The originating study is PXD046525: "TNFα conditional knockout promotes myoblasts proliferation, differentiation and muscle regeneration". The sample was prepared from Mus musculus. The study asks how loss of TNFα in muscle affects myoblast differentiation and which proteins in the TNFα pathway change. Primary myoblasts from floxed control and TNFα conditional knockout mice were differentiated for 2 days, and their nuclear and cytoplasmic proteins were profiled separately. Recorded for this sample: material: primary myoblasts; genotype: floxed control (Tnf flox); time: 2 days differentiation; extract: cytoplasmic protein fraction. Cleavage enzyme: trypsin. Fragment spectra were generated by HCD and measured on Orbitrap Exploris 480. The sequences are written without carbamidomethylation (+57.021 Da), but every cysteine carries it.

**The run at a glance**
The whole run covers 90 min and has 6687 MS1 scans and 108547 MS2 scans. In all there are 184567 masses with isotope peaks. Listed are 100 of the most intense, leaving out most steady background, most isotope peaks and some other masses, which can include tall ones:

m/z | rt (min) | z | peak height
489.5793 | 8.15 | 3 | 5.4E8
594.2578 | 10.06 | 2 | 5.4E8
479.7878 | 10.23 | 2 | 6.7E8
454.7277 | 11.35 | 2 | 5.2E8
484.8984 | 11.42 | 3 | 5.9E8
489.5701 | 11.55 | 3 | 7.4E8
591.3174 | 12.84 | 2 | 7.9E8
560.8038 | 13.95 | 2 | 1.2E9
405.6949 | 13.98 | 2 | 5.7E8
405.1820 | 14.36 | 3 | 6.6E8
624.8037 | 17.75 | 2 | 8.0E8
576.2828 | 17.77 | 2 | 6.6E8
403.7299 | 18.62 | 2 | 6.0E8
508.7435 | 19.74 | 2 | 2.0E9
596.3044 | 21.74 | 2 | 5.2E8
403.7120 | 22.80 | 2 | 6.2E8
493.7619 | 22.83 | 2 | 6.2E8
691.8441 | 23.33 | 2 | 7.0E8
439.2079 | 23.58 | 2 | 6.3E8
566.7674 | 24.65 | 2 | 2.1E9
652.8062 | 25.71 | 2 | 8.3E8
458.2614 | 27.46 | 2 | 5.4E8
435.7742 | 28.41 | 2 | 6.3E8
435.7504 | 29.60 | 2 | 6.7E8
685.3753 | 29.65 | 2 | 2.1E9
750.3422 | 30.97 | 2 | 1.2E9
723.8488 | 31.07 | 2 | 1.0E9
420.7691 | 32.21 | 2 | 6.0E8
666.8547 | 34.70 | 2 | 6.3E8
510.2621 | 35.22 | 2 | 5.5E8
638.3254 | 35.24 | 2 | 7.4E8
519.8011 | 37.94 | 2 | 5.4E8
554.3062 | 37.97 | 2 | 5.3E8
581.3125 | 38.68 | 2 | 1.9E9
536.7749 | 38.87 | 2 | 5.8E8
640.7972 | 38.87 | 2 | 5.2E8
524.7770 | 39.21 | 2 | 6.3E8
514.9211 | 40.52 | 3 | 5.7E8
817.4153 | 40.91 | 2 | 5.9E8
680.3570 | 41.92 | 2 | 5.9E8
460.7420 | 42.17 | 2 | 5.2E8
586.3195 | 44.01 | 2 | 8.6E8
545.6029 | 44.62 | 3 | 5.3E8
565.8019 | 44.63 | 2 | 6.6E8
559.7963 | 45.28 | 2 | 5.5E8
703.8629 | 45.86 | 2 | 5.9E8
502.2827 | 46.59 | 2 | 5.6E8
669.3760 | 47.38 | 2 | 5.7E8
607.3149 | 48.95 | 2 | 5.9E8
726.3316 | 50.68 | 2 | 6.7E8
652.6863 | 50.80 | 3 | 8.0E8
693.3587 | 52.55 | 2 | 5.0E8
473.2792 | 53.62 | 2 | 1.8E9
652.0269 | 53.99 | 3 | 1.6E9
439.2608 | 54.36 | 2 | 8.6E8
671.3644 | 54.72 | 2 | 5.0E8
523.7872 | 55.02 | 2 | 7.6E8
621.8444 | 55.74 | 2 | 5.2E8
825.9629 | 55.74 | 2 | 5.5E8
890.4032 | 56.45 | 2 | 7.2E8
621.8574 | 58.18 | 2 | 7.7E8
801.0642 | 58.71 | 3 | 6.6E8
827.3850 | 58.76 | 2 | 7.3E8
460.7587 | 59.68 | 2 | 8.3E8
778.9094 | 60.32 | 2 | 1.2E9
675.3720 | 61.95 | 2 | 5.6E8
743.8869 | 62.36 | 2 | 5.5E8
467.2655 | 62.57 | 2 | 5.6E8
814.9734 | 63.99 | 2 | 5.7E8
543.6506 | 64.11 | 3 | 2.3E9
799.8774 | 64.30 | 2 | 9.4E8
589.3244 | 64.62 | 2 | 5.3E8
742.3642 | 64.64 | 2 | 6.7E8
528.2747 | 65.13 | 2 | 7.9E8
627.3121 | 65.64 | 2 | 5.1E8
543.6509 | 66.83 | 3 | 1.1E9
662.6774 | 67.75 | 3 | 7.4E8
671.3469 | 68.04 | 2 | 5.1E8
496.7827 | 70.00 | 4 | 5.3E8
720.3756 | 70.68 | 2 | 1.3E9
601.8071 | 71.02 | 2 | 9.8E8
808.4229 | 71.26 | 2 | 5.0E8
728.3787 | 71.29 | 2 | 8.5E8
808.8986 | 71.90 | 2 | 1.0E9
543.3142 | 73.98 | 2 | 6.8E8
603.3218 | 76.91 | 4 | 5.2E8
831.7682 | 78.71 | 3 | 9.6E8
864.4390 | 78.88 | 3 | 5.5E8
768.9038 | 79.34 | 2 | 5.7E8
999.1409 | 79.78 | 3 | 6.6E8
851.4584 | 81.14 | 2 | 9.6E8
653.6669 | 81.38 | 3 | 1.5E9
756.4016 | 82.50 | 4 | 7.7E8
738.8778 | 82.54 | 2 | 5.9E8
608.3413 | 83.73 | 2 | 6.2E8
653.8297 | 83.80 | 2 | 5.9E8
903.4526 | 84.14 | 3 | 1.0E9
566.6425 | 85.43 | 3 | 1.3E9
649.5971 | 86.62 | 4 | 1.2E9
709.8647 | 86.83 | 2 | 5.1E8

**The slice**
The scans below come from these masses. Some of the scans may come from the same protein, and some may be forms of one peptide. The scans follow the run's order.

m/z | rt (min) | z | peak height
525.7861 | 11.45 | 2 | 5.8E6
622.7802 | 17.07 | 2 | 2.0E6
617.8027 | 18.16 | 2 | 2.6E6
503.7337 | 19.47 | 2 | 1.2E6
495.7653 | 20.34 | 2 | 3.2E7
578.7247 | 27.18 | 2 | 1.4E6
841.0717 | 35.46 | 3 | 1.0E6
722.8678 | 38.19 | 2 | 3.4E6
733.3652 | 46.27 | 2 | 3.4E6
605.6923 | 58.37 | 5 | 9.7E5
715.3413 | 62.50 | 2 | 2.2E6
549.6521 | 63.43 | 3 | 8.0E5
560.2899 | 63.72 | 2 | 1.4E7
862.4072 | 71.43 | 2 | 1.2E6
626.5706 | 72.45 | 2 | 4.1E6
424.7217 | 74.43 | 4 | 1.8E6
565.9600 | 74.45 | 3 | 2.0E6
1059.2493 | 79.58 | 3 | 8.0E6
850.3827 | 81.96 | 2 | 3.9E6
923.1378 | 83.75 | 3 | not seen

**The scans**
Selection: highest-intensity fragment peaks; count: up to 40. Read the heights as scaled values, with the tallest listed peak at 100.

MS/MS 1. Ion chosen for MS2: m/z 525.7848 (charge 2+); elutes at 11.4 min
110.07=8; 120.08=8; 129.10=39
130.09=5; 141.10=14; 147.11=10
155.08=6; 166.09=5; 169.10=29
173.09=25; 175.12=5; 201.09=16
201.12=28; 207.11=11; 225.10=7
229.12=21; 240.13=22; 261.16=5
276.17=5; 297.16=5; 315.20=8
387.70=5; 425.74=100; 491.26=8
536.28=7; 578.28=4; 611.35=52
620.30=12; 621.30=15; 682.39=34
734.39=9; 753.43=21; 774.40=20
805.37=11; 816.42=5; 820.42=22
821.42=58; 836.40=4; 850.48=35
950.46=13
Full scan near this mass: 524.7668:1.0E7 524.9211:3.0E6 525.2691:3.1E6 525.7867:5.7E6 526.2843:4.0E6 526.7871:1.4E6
Annotation: 147.11 [y1 +K]; 315.20 [y3 +PA]; 611.35 [y6 +PQA]; 682.39 [y7 +A]; 753.43 [y8 +A]; 850.48 [y9 +P]; 425.74 [y9^2]; 201.09 [b2 +AE]; 129.10 [y1-H2O]; 130.09 [y1-NH3]; 201.12 [y2-NH3]; 173.09 [a2]; 141.10 [internal-PA-CO]; 169.10 [internal-PA]; 240.13 [internal-PAA]; 297.16 [internal-APQ]; 536.28 [internal-PAAPQA]
Possible peptides:
1. AEPAAPQAPAK, 99%

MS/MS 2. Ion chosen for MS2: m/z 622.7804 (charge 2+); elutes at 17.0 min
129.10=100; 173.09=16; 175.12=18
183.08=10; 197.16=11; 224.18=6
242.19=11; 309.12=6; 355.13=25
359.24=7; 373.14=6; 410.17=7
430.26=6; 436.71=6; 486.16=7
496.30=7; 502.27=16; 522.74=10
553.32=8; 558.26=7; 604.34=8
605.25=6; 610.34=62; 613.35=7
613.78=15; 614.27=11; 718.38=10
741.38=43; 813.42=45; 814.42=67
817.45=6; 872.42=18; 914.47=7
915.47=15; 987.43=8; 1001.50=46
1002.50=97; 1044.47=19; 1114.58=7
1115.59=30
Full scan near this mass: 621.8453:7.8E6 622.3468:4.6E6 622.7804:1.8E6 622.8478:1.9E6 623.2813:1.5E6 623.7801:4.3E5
Annotation: 175.12 [y1 +R]; 359.24 [y3 +AI]; 496.30 [y4 +H]; 553.32 [y5 +G]; 610.34 [y6 +G]; 741.38 [y7 +M]; 872.42 [y8 +M]; 436.71 [y8^2]; 1044.47 [y10 +GD]; 522.74 [y10^2]; 558.26 [y11^2 +A]; 373.14 [b4]; 183.08 [b2-H2O]; 355.13 [b4-H2O]; 486.16 [b5-H2O]; 173.09 [a2]; 613.78 [prec-H2O^2]; 614.27 [prec-NH3^2]
Possible peptides:
1. EAGDMMGGHAIR, 99%

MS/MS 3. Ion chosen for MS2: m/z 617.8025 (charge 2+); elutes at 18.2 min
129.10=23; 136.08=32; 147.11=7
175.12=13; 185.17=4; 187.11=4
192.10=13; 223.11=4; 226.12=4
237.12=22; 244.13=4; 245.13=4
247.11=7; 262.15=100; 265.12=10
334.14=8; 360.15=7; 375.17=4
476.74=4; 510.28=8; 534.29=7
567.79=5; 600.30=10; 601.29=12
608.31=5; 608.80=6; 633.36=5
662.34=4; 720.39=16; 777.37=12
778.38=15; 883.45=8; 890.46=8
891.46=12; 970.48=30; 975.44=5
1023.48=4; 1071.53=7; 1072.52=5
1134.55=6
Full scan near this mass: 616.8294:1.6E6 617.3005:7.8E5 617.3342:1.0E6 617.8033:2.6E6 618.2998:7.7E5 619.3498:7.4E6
Annotation: 147.11 [y1 +K]; 534.29 [y5]; 633.36 [y6 +V]; 720.39 [y7 +S]; 883.45 [y8 +Y]; 970.48 [y9 +S]; 1071.53 [y10 +T]; 265.12 [b2 +YT]; 129.10 [y1-H2O]; 476.74 [y9-H2O^2]; 247.11 [b2-H2O]; 334.14 [b3-H2O]; 237.12 [a2]; 608.80 [prec-H2O^2]; 136.08 [immonium Y]
Possible peptides:
1. YTSYSVSNSVK, 99%

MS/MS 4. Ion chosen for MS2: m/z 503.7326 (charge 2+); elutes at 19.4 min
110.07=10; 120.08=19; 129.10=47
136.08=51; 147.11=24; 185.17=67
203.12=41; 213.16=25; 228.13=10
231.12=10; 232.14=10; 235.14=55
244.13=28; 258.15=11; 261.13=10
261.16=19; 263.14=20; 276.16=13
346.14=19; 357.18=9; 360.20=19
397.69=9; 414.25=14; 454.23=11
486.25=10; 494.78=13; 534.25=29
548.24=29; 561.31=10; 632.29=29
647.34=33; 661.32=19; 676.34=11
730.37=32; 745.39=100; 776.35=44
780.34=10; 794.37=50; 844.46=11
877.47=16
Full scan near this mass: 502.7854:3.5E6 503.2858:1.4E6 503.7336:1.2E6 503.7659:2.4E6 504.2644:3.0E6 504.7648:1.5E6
Annotation: 232.14 [y2 +GR]; 548.24 [y6]; 661.32 [y7 +L]; 776.35 [y8 +D]; 231.12 [b2 +MV]; 346.14 [b3 +D]; 203.12 [a2]
Possible peptides:
1. MVDLGSGDGR, 90%

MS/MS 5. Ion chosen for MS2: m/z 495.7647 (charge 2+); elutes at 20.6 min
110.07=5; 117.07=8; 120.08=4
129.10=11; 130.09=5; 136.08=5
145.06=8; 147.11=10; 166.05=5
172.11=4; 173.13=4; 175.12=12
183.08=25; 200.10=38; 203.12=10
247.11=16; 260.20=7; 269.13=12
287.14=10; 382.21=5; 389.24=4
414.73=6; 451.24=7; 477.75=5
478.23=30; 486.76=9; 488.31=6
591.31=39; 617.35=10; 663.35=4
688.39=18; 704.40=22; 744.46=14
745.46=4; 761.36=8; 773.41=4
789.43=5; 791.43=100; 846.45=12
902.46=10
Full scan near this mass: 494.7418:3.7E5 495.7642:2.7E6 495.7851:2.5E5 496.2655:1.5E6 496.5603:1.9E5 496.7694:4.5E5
Annotation: 175.12 [y1 +R]; 478.23 [y4 +STD]; 591.31 [y5 +L]; 704.40 [y6 +L]; 791.43 [y7 +S]; 200.10 [b2 +AQ]; 287.14 [b3 +S]; 773.41 [y7-H2O]; 902.46 [y8-NH3]; 451.24 [y8-H2O^2]; 183.08 [b2-NH3]; 269.13 [b3-H2O]; 382.21 [b4-H2O]; 172.11 [a2]; 486.76 [prec-H2O^2]
Possible peptides:
1. AQSLLSTDR, 90%

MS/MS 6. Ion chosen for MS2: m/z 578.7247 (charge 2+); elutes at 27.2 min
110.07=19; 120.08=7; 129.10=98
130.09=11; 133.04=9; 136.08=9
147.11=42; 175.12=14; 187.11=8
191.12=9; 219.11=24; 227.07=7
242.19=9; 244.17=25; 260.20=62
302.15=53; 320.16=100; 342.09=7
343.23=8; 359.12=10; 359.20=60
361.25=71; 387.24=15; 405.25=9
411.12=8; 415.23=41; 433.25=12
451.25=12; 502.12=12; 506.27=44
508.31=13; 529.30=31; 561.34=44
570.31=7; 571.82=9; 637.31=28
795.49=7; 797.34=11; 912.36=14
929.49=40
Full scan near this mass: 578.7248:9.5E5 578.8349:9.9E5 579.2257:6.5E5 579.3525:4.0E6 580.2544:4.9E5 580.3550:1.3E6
Annotation: 175.12 [y1 +R]; 359.20 [y3 +PS]; 506.27 [y4 +F]; 637.31 [y5 +M]; 797.34 [y6 +C]; 227.07 [b2-H2O]; 342.09 [b3-H2O]; 502.12 [b4-H2O]; 120.08 [immonium F]; 133.04 [immonium C(cam)]
Possible peptides:
1. EDDCMFPSR, 99%

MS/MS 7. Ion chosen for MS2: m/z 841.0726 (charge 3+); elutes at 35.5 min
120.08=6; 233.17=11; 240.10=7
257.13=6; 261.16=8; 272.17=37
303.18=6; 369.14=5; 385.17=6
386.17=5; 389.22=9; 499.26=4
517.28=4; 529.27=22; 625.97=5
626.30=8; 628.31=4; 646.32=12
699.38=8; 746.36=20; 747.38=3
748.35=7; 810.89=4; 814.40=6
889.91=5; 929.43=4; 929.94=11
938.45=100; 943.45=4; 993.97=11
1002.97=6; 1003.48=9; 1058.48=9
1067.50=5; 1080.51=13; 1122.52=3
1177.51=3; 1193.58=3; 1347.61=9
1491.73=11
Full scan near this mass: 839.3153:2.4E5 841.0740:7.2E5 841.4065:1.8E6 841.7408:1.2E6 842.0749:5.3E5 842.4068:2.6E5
Annotation: 303.18 [y2 +QR]; 529.27 [y4 +PE]; 699.38 [y6 +AV]; 814.40 [y7 +D]; 943.45 [y8 +E]; 1080.51 [y9 +H]; 1193.58 [y10 +I]; 1491.73 [y13 +PNS]; 746.36 [y13^2]; 810.89 [y14^2 +E]; 889.91 [y16^2 +GT]; 938.45 [y17^2 +P]; 1002.97 [y18^2 +E]; 261.16 [b2 +FL]; 389.22 [b3 +Q]; 517.28 [b4 +Q]; 646.32 [b5 +E]; 929.43 [y17-H2O^2]; 929.94 [y17-NH3^2]; 993.97 [y18-H2O^2]; 1058.48 [y19-NH3^2]; 1122.52 [y20-NH3^2]; 628.31 [b5-H2O]; 233.17 [a2]; 257.13 [internal-QQ]; 385.17 [internal-EPGT]; 386.17 [internal-QQE]; 499.26 [internal-LQQE]; 120.08 [immonium F]; 1003.48 [y18^2 13C]
Possible peptides:
1. FLQQEPGTEPNSIHEDAVPEQR, 99%

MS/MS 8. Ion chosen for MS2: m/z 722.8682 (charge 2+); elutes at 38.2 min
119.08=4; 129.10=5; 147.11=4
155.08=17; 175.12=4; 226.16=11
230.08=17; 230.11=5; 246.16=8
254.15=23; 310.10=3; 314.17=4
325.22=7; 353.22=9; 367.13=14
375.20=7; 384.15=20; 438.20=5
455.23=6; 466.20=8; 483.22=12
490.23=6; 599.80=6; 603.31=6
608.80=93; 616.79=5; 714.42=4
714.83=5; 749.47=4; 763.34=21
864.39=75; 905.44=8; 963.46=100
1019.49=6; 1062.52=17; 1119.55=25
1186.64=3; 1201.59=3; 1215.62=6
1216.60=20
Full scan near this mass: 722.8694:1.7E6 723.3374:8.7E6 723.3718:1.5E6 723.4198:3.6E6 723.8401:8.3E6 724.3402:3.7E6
Annotation: 147.11 [y1 +K]; 1215.62 [y10]; 230.11 [b2 +TQ]; 129.10 [y1-H2O]; 599.80 [y10-NH3^2]
Possible peptides:
1. TQEQQDVLENLK, 60%
2. LDPGSEETQTLVR, 5%
3. DVVAQESLLDGGNK, 5%
More than one peptide fits the precursor and some of the fragments.

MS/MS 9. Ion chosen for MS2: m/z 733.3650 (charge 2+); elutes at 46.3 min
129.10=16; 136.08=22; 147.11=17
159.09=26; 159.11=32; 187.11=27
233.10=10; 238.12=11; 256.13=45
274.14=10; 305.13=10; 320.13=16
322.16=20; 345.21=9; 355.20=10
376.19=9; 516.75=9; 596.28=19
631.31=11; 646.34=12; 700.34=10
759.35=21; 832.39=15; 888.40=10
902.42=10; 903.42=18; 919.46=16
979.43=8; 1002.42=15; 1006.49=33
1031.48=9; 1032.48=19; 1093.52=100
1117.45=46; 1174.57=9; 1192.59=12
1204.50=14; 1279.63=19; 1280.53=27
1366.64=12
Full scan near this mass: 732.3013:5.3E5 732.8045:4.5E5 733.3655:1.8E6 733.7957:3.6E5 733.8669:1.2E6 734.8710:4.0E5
Annotation: 147.11 [y1 +K]; 646.34 [y5]; 919.46 [y7 +CL]; 1006.49 [y8 +S]; 1093.52 [y9 +S]; 1192.59 [y10 +V]; 1279.63 [y11 +S]; 1366.64 [y12 +S]; 187.11 [b2 +VS]; 274.14 [b3 +S]; 129.10 [y1-H2O]; 902.42 [y7-NH3]; 1174.57 [y10-H2O]; 631.31 [y11-H2O^2]; 256.13 [b3-H2O]; 355.20 [b4-H2O]; 159.11 [a2]
Possible peptides:
1. VSSVSSCLEQLEK, 99%

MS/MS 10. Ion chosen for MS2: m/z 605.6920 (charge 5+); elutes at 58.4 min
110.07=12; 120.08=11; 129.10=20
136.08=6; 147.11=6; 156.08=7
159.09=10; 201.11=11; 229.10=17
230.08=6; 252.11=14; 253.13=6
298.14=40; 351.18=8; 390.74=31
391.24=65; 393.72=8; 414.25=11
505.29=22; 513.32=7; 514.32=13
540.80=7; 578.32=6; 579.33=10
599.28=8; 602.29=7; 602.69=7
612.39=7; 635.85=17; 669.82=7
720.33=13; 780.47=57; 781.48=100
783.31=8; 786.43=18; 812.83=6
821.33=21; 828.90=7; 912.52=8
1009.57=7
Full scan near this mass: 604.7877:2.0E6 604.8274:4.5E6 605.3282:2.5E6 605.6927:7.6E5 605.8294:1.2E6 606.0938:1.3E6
Annotation: 156.08 [y1 +H]; 253.13 [y2 +P]; 786.43 [y7]; 393.72 [y7^2]; 635.85 [y11^2]; 252.11 [b2 +NH]; 351.18 [b3 +V]; 783.31 [b7]; 821.33 [b14^2]; 812.83 [b14-NH3^2]; 602.29 [prec-NH3^5]; 110.07 [immonium H]; 159.09 [immonium W]
Possible peptides:
1. NHVMEGDWDKAENDLNELKPLVHSPH, 90%

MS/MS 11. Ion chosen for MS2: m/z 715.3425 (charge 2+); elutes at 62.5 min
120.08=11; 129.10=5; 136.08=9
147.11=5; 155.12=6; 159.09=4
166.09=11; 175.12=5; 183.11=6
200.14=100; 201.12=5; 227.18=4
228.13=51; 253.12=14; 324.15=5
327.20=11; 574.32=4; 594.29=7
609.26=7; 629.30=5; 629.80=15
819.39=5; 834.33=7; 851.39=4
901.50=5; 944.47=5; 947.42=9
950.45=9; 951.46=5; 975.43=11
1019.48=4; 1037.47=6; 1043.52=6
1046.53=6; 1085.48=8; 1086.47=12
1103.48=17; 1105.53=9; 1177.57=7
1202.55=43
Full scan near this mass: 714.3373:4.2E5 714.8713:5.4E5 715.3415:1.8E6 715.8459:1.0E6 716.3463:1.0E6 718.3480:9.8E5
Annotation: 166.09 [y1 +F]; 253.12 [y2 +S]; 594.29 [y5 +PIM]; 975.43 [y8 +EDH]; 1103.48 [y9 +Q]; 1202.55 [y10 +V]; 228.13 [b2 +NI]; 327.20 [b3 +V]; 1046.53 [b9]; 1177.57 [b10 +M]; 1085.48 [y9-H2O]; 200.14 [a2]; 120.08 [immonium F]
Possible peptides:
1. NIVQEDHPIMSF, 99%

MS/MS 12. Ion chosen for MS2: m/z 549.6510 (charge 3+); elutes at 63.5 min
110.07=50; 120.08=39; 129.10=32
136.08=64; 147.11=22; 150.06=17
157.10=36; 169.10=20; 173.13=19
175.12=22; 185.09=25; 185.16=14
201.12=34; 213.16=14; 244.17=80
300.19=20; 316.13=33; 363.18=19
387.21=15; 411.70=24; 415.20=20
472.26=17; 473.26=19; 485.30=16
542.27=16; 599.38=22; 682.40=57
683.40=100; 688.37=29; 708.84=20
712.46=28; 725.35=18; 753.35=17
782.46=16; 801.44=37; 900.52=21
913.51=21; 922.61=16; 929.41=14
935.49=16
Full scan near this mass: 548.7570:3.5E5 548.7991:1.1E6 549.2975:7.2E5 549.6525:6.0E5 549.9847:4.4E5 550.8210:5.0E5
Annotation: 147.11 [y1 +K]; 244.17 [y2 +P]; 599.38 [y5 +LEI]; 300.19 [y5^2]; 712.46 [y6 +L]; 922.61 [y8 +PL]; 185.09 [b2 +PS]; 725.35 [b7]; 363.18 [b7^2]; 411.70 [b8^2 +P]; 935.49 [b9 +L]; 129.10 [y1-H2O]; 157.10 [a2]
Possible peptides:
1. PSAKPEDPLLLEIPK, 99%

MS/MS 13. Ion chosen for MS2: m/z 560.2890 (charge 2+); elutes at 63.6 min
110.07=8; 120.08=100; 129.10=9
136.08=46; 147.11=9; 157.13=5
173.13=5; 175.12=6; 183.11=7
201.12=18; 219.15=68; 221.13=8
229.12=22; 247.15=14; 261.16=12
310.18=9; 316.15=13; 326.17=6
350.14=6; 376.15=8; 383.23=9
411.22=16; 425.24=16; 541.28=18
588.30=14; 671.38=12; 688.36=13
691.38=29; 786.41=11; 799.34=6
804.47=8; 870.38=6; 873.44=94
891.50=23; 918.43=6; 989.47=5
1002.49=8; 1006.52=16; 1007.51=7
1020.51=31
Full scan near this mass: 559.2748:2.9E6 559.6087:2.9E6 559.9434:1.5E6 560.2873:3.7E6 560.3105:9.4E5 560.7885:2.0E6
Annotation: 147.11 [y1 +K]; 310.18 [y2 +Y]; 411.22 [y3 +T]; 671.38 [y5 +FL]; 786.41 [y6 +D]; 873.44 [y7 +S]; 1020.51 [y8 +F]; 247.15 [b2 +VF]; 129.10 [y1-H2O]; 1002.49 [y8-H2O]; 219.15 [a2]; 350.14 [internal-FSD]; 120.08 [immonium F]; 136.08 [immonium Y]
Possible peptides:
1. VFSDFLTYK, 99%

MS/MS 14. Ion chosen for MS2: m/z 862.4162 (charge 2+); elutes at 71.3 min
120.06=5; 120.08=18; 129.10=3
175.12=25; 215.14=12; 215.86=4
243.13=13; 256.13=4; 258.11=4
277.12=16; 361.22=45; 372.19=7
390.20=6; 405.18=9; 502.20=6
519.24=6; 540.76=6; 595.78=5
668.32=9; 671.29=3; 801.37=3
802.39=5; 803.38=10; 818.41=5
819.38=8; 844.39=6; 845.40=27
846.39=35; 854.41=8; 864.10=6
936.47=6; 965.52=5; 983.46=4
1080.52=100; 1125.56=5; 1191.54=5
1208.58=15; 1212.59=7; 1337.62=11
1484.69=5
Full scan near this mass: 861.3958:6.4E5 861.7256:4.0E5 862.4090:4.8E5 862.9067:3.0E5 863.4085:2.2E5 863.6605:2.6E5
Annotation: -
Possible peptides: unknown

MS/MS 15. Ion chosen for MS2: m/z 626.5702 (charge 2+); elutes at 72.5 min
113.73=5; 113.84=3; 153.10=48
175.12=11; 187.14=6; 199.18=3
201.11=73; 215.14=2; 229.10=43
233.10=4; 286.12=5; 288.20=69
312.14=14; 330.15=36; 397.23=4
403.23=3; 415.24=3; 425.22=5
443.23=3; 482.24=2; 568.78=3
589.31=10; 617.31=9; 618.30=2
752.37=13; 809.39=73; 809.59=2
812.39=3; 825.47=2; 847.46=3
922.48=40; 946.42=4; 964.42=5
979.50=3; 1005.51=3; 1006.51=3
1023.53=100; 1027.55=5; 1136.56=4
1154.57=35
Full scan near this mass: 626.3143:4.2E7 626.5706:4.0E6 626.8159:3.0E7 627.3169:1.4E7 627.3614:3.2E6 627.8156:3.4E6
Annotation: -
Possible peptides: none found
Part of the spectrum fits: PMTLGYWDIR [z=2] - 175.12 [y1]; 229.10 [b2]; 288.20 [y2]; 330.15 [b3]; 403.23 [y3]; 443.23 [b4]; 589.31 [y4]; 752.37 [y5]; 809.39 [y6]; 922.48 [y7]; 964.42 [b8]; 1023.53 [y8]; 1154.57 [y9]

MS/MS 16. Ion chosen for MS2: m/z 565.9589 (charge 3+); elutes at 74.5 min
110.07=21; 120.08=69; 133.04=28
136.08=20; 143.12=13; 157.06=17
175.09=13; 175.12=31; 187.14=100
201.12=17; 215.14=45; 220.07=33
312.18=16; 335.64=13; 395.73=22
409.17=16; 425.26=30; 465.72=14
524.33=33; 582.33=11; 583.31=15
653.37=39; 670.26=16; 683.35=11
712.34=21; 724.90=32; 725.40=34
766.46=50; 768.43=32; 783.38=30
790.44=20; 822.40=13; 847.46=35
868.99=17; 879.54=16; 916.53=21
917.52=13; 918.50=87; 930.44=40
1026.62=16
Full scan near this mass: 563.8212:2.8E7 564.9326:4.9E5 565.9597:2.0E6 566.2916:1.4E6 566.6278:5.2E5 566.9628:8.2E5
Annotation: 175.12 [y1 +R]; 312.18 [y2 +H]; 425.26 [y3 +I]; 524.33 [y4 +V]; 653.37 [y5 +E]; 766.46 [y6 +L]; 879.54 [y7 +I]; 1026.62 [y8 +F]; 582.33 [y9^2 +H]; 724.90 [y12^2 +GVE]; 768.43 [y13^2 +S]; 670.26 [b6]; 335.64 [b6^2]; 409.17 [b7^2 +F]; 465.72 [b8^2 +I]; 133.04 [a1]; 220.07 [a2]; 110.07 [immonium H]; 120.08 [immonium F]
Possible peptides:
1. CSGVEHFILEVIHR, 99%

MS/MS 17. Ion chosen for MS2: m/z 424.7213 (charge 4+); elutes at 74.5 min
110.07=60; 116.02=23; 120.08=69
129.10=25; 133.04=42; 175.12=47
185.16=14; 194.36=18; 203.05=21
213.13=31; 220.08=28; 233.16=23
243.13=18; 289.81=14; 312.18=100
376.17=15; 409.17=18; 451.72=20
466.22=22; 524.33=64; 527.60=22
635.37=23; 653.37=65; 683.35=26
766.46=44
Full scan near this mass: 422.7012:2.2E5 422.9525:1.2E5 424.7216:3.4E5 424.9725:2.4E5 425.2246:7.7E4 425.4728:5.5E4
Same neutral mass as scan 16, in a different charge state and at about the same time. Recurring here: that scan's b7^2, y1, y2, y4, y5 and y6.
Annotation: 175.12 [y1 +R]; 312.18 [y2 +H]; 213.13 [y3^2 +I]; 524.33 [y4 +V]; 653.37 [y5 +E]; 766.46 [y6 +L]; 409.17 [b7^2]; 635.37 [y5-H2O]; 133.04 [a1]; 220.08 [a2]; 243.13 [internal-LE]; 110.07 [immonium H]; 120.08 [immonium F]
Possible peptides:
1. CSGVEHFILEVIHR, 99%

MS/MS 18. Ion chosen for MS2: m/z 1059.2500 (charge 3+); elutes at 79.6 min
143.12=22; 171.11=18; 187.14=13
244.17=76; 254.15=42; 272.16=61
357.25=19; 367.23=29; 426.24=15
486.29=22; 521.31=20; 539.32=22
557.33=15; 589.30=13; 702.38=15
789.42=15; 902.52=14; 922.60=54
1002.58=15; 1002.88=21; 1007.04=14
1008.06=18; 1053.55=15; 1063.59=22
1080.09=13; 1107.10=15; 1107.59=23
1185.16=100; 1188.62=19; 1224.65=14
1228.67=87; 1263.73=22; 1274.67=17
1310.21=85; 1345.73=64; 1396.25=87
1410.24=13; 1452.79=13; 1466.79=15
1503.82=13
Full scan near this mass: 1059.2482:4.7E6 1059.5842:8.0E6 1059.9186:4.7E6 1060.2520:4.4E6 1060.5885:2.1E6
Annotation: 244.17 [y2 +PK]; 357.25 [y3 +I]; 922.60 [y8]; 1263.73 [y11 +PED]; 1008.06 [y18^2]; 1080.09 [y20^2 +GS]; 1185.16 [y22^2 +PL]; 1228.67 [y23^2 +S]; 1310.21 [y24^2 +Y]; 1396.25 [y26^2 +TA]; 1452.79 [y27^2 +I]; 171.11 [b2 +GI]; 272.16 [b3 +T]; 486.29 [b5 +IT]; 557.33 [b6 +A]; 1345.73 [b26^2]; 1410.24 [b27^2 +E]; 1466.79 [b28^2 +I]; 254.15 [b3-H2O]; 367.23 [b4-H2O]; 539.32 [b6-H2O]; 702.38 [b7-H2O]; 789.42 [b8-H2O]; 143.12 [a2]; 426.24 [internal-AKPE]
Possible peptides:
1. GITITAYSPLGSPDRPSAKPEDPLLLEIPK, 90%

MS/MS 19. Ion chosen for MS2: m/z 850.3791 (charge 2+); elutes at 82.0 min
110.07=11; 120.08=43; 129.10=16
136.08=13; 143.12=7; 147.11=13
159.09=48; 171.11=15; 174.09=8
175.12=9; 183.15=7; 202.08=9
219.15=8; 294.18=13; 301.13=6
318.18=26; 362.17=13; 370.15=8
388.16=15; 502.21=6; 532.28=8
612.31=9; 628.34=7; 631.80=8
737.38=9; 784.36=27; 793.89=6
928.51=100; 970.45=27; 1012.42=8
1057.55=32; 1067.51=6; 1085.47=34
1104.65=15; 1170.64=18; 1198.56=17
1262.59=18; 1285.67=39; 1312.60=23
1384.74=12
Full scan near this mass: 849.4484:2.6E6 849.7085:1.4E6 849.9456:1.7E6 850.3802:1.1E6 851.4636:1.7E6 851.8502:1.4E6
Annotation: 147.11 [y1 +K]; 294.18 [y2 +F]; 612.31 [y5 +NGF]; 784.36 [y7 +GD]; 970.45 [y8 +W]; 1085.47 [y9 +D]; 1198.56 [y10 +L]; 1312.60 [y11 +N]; 202.08 [b2 +NS]; 388.16 [b3 +W]; 502.21 [b4 +N]; 129.10 [y1-H2O]; 370.15 [b3-H2O]; 174.09 [a2]; 301.13 [internal-WN]; 120.08 [immonium F]; 159.09 [immonium W]
Possible peptides:
1. NSWNLDWGDNGFFK, 99%

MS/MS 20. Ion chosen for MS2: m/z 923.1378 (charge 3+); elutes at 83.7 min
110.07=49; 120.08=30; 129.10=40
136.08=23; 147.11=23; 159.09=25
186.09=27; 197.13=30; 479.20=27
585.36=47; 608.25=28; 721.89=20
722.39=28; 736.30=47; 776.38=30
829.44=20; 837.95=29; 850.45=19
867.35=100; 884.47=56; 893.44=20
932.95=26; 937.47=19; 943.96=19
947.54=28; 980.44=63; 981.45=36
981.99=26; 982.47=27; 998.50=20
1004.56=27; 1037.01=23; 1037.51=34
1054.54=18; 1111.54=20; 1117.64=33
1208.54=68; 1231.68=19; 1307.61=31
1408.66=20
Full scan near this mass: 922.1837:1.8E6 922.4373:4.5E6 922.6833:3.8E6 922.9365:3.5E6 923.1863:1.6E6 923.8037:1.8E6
Annotation: 479.20 [y4]; 608.25 [y5 +E]; 736.30 [y6 +Q]; 867.35 [y7 +M]; 980.44 [y8 +L]; 1208.54 [y10 +DL]; 1307.61 [y11 +V]; 1408.66 [y12 +T]; 947.54 [b9]; 1004.56 [b10 +G]; 1117.64 [b11 +L]; 1231.68 [b12 +N]; 837.95 [b16^2]; 721.89 [b14-H2O^2]; 722.39 [b14-NH3^2]; 829.44 [b16-NH3^2]; 186.09 [internal-GQ]; 110.07 [immonium H]
Possible peptides:
1. LIGQHLN[Deamidated]GLGLNQTVDLLMQESGCR, 98%

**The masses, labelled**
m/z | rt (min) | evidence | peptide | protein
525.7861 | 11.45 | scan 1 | AEPAAPQAPAK | Myl6b
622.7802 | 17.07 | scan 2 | EAGDMMGGHAIR | Ctsb
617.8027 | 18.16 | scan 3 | YTSYSVSNSVK | Ctsb
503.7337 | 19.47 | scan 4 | MVDLGSGDGR | Antkmt
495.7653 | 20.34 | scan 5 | AQSLLSTDR | Psmd11
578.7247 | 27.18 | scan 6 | EDDCMFPSR | Poglut1
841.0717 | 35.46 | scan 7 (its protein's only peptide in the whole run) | FLQQEPGTEPNSIHEDAVPEQR | Slc26a11 (rests on one peptide)
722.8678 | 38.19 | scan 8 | TQEQQDVLENLK (uncertain) | Hip1, if the peptide is right
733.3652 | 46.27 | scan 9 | VSSVSSCLEQLEK | Hip1
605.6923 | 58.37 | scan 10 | NHVMEGDWDKAENDLNELKPLVHSPH | Wdr26
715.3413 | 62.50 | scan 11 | NIVQEDHPIMSF | Wdr26
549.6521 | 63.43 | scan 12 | PSAKPEDPLLLEIPK | Akr1b10
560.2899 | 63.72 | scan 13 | VFSDFLTYK | Ctsb
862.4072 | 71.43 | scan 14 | not assigned | -
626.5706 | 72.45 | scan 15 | not assigned | -
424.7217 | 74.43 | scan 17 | CSGVEHFILEVIHR | Poglut1
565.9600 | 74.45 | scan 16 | CSGVEHFILEVIHR | Poglut1
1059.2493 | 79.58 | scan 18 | GITITAYSPLGSPDRPSAKPEDPLLLEIPK | Akr1b10
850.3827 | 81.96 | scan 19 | NSWNLDWGDNGFFK | Ctsb
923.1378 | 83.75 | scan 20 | LIGQHLN[Deamidated]GLGLNQTVDLLMQESGCR | Wdr26

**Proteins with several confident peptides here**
- Scans 2, 3, 13 and 19: 4 peptides of Cathepsin B (Ctsb, P10605). These scans cover residues 227-237, 255-263, 270-281 and 298-311 of its 339 residues.
- Scans 6, 16 and 17: 2 peptides of Protein O-glucosyltransferase 1 (Poglut1, Q8BYB9). These scans cover residues 99-121 of its 392 residues.
- Scans 10, 11 and 20: 3 peptides of WD repeat-containing protein 26 (Wdr26, Q8C6G8). These scans cover residues 110-134, 145-170 and 501-512 of its 641 residues.
- Scans 12 and 18: 2 peptides of aldose reductase (Akr1b10, Q8BIV6). These scans cover residues 204-233 of its 316 residues.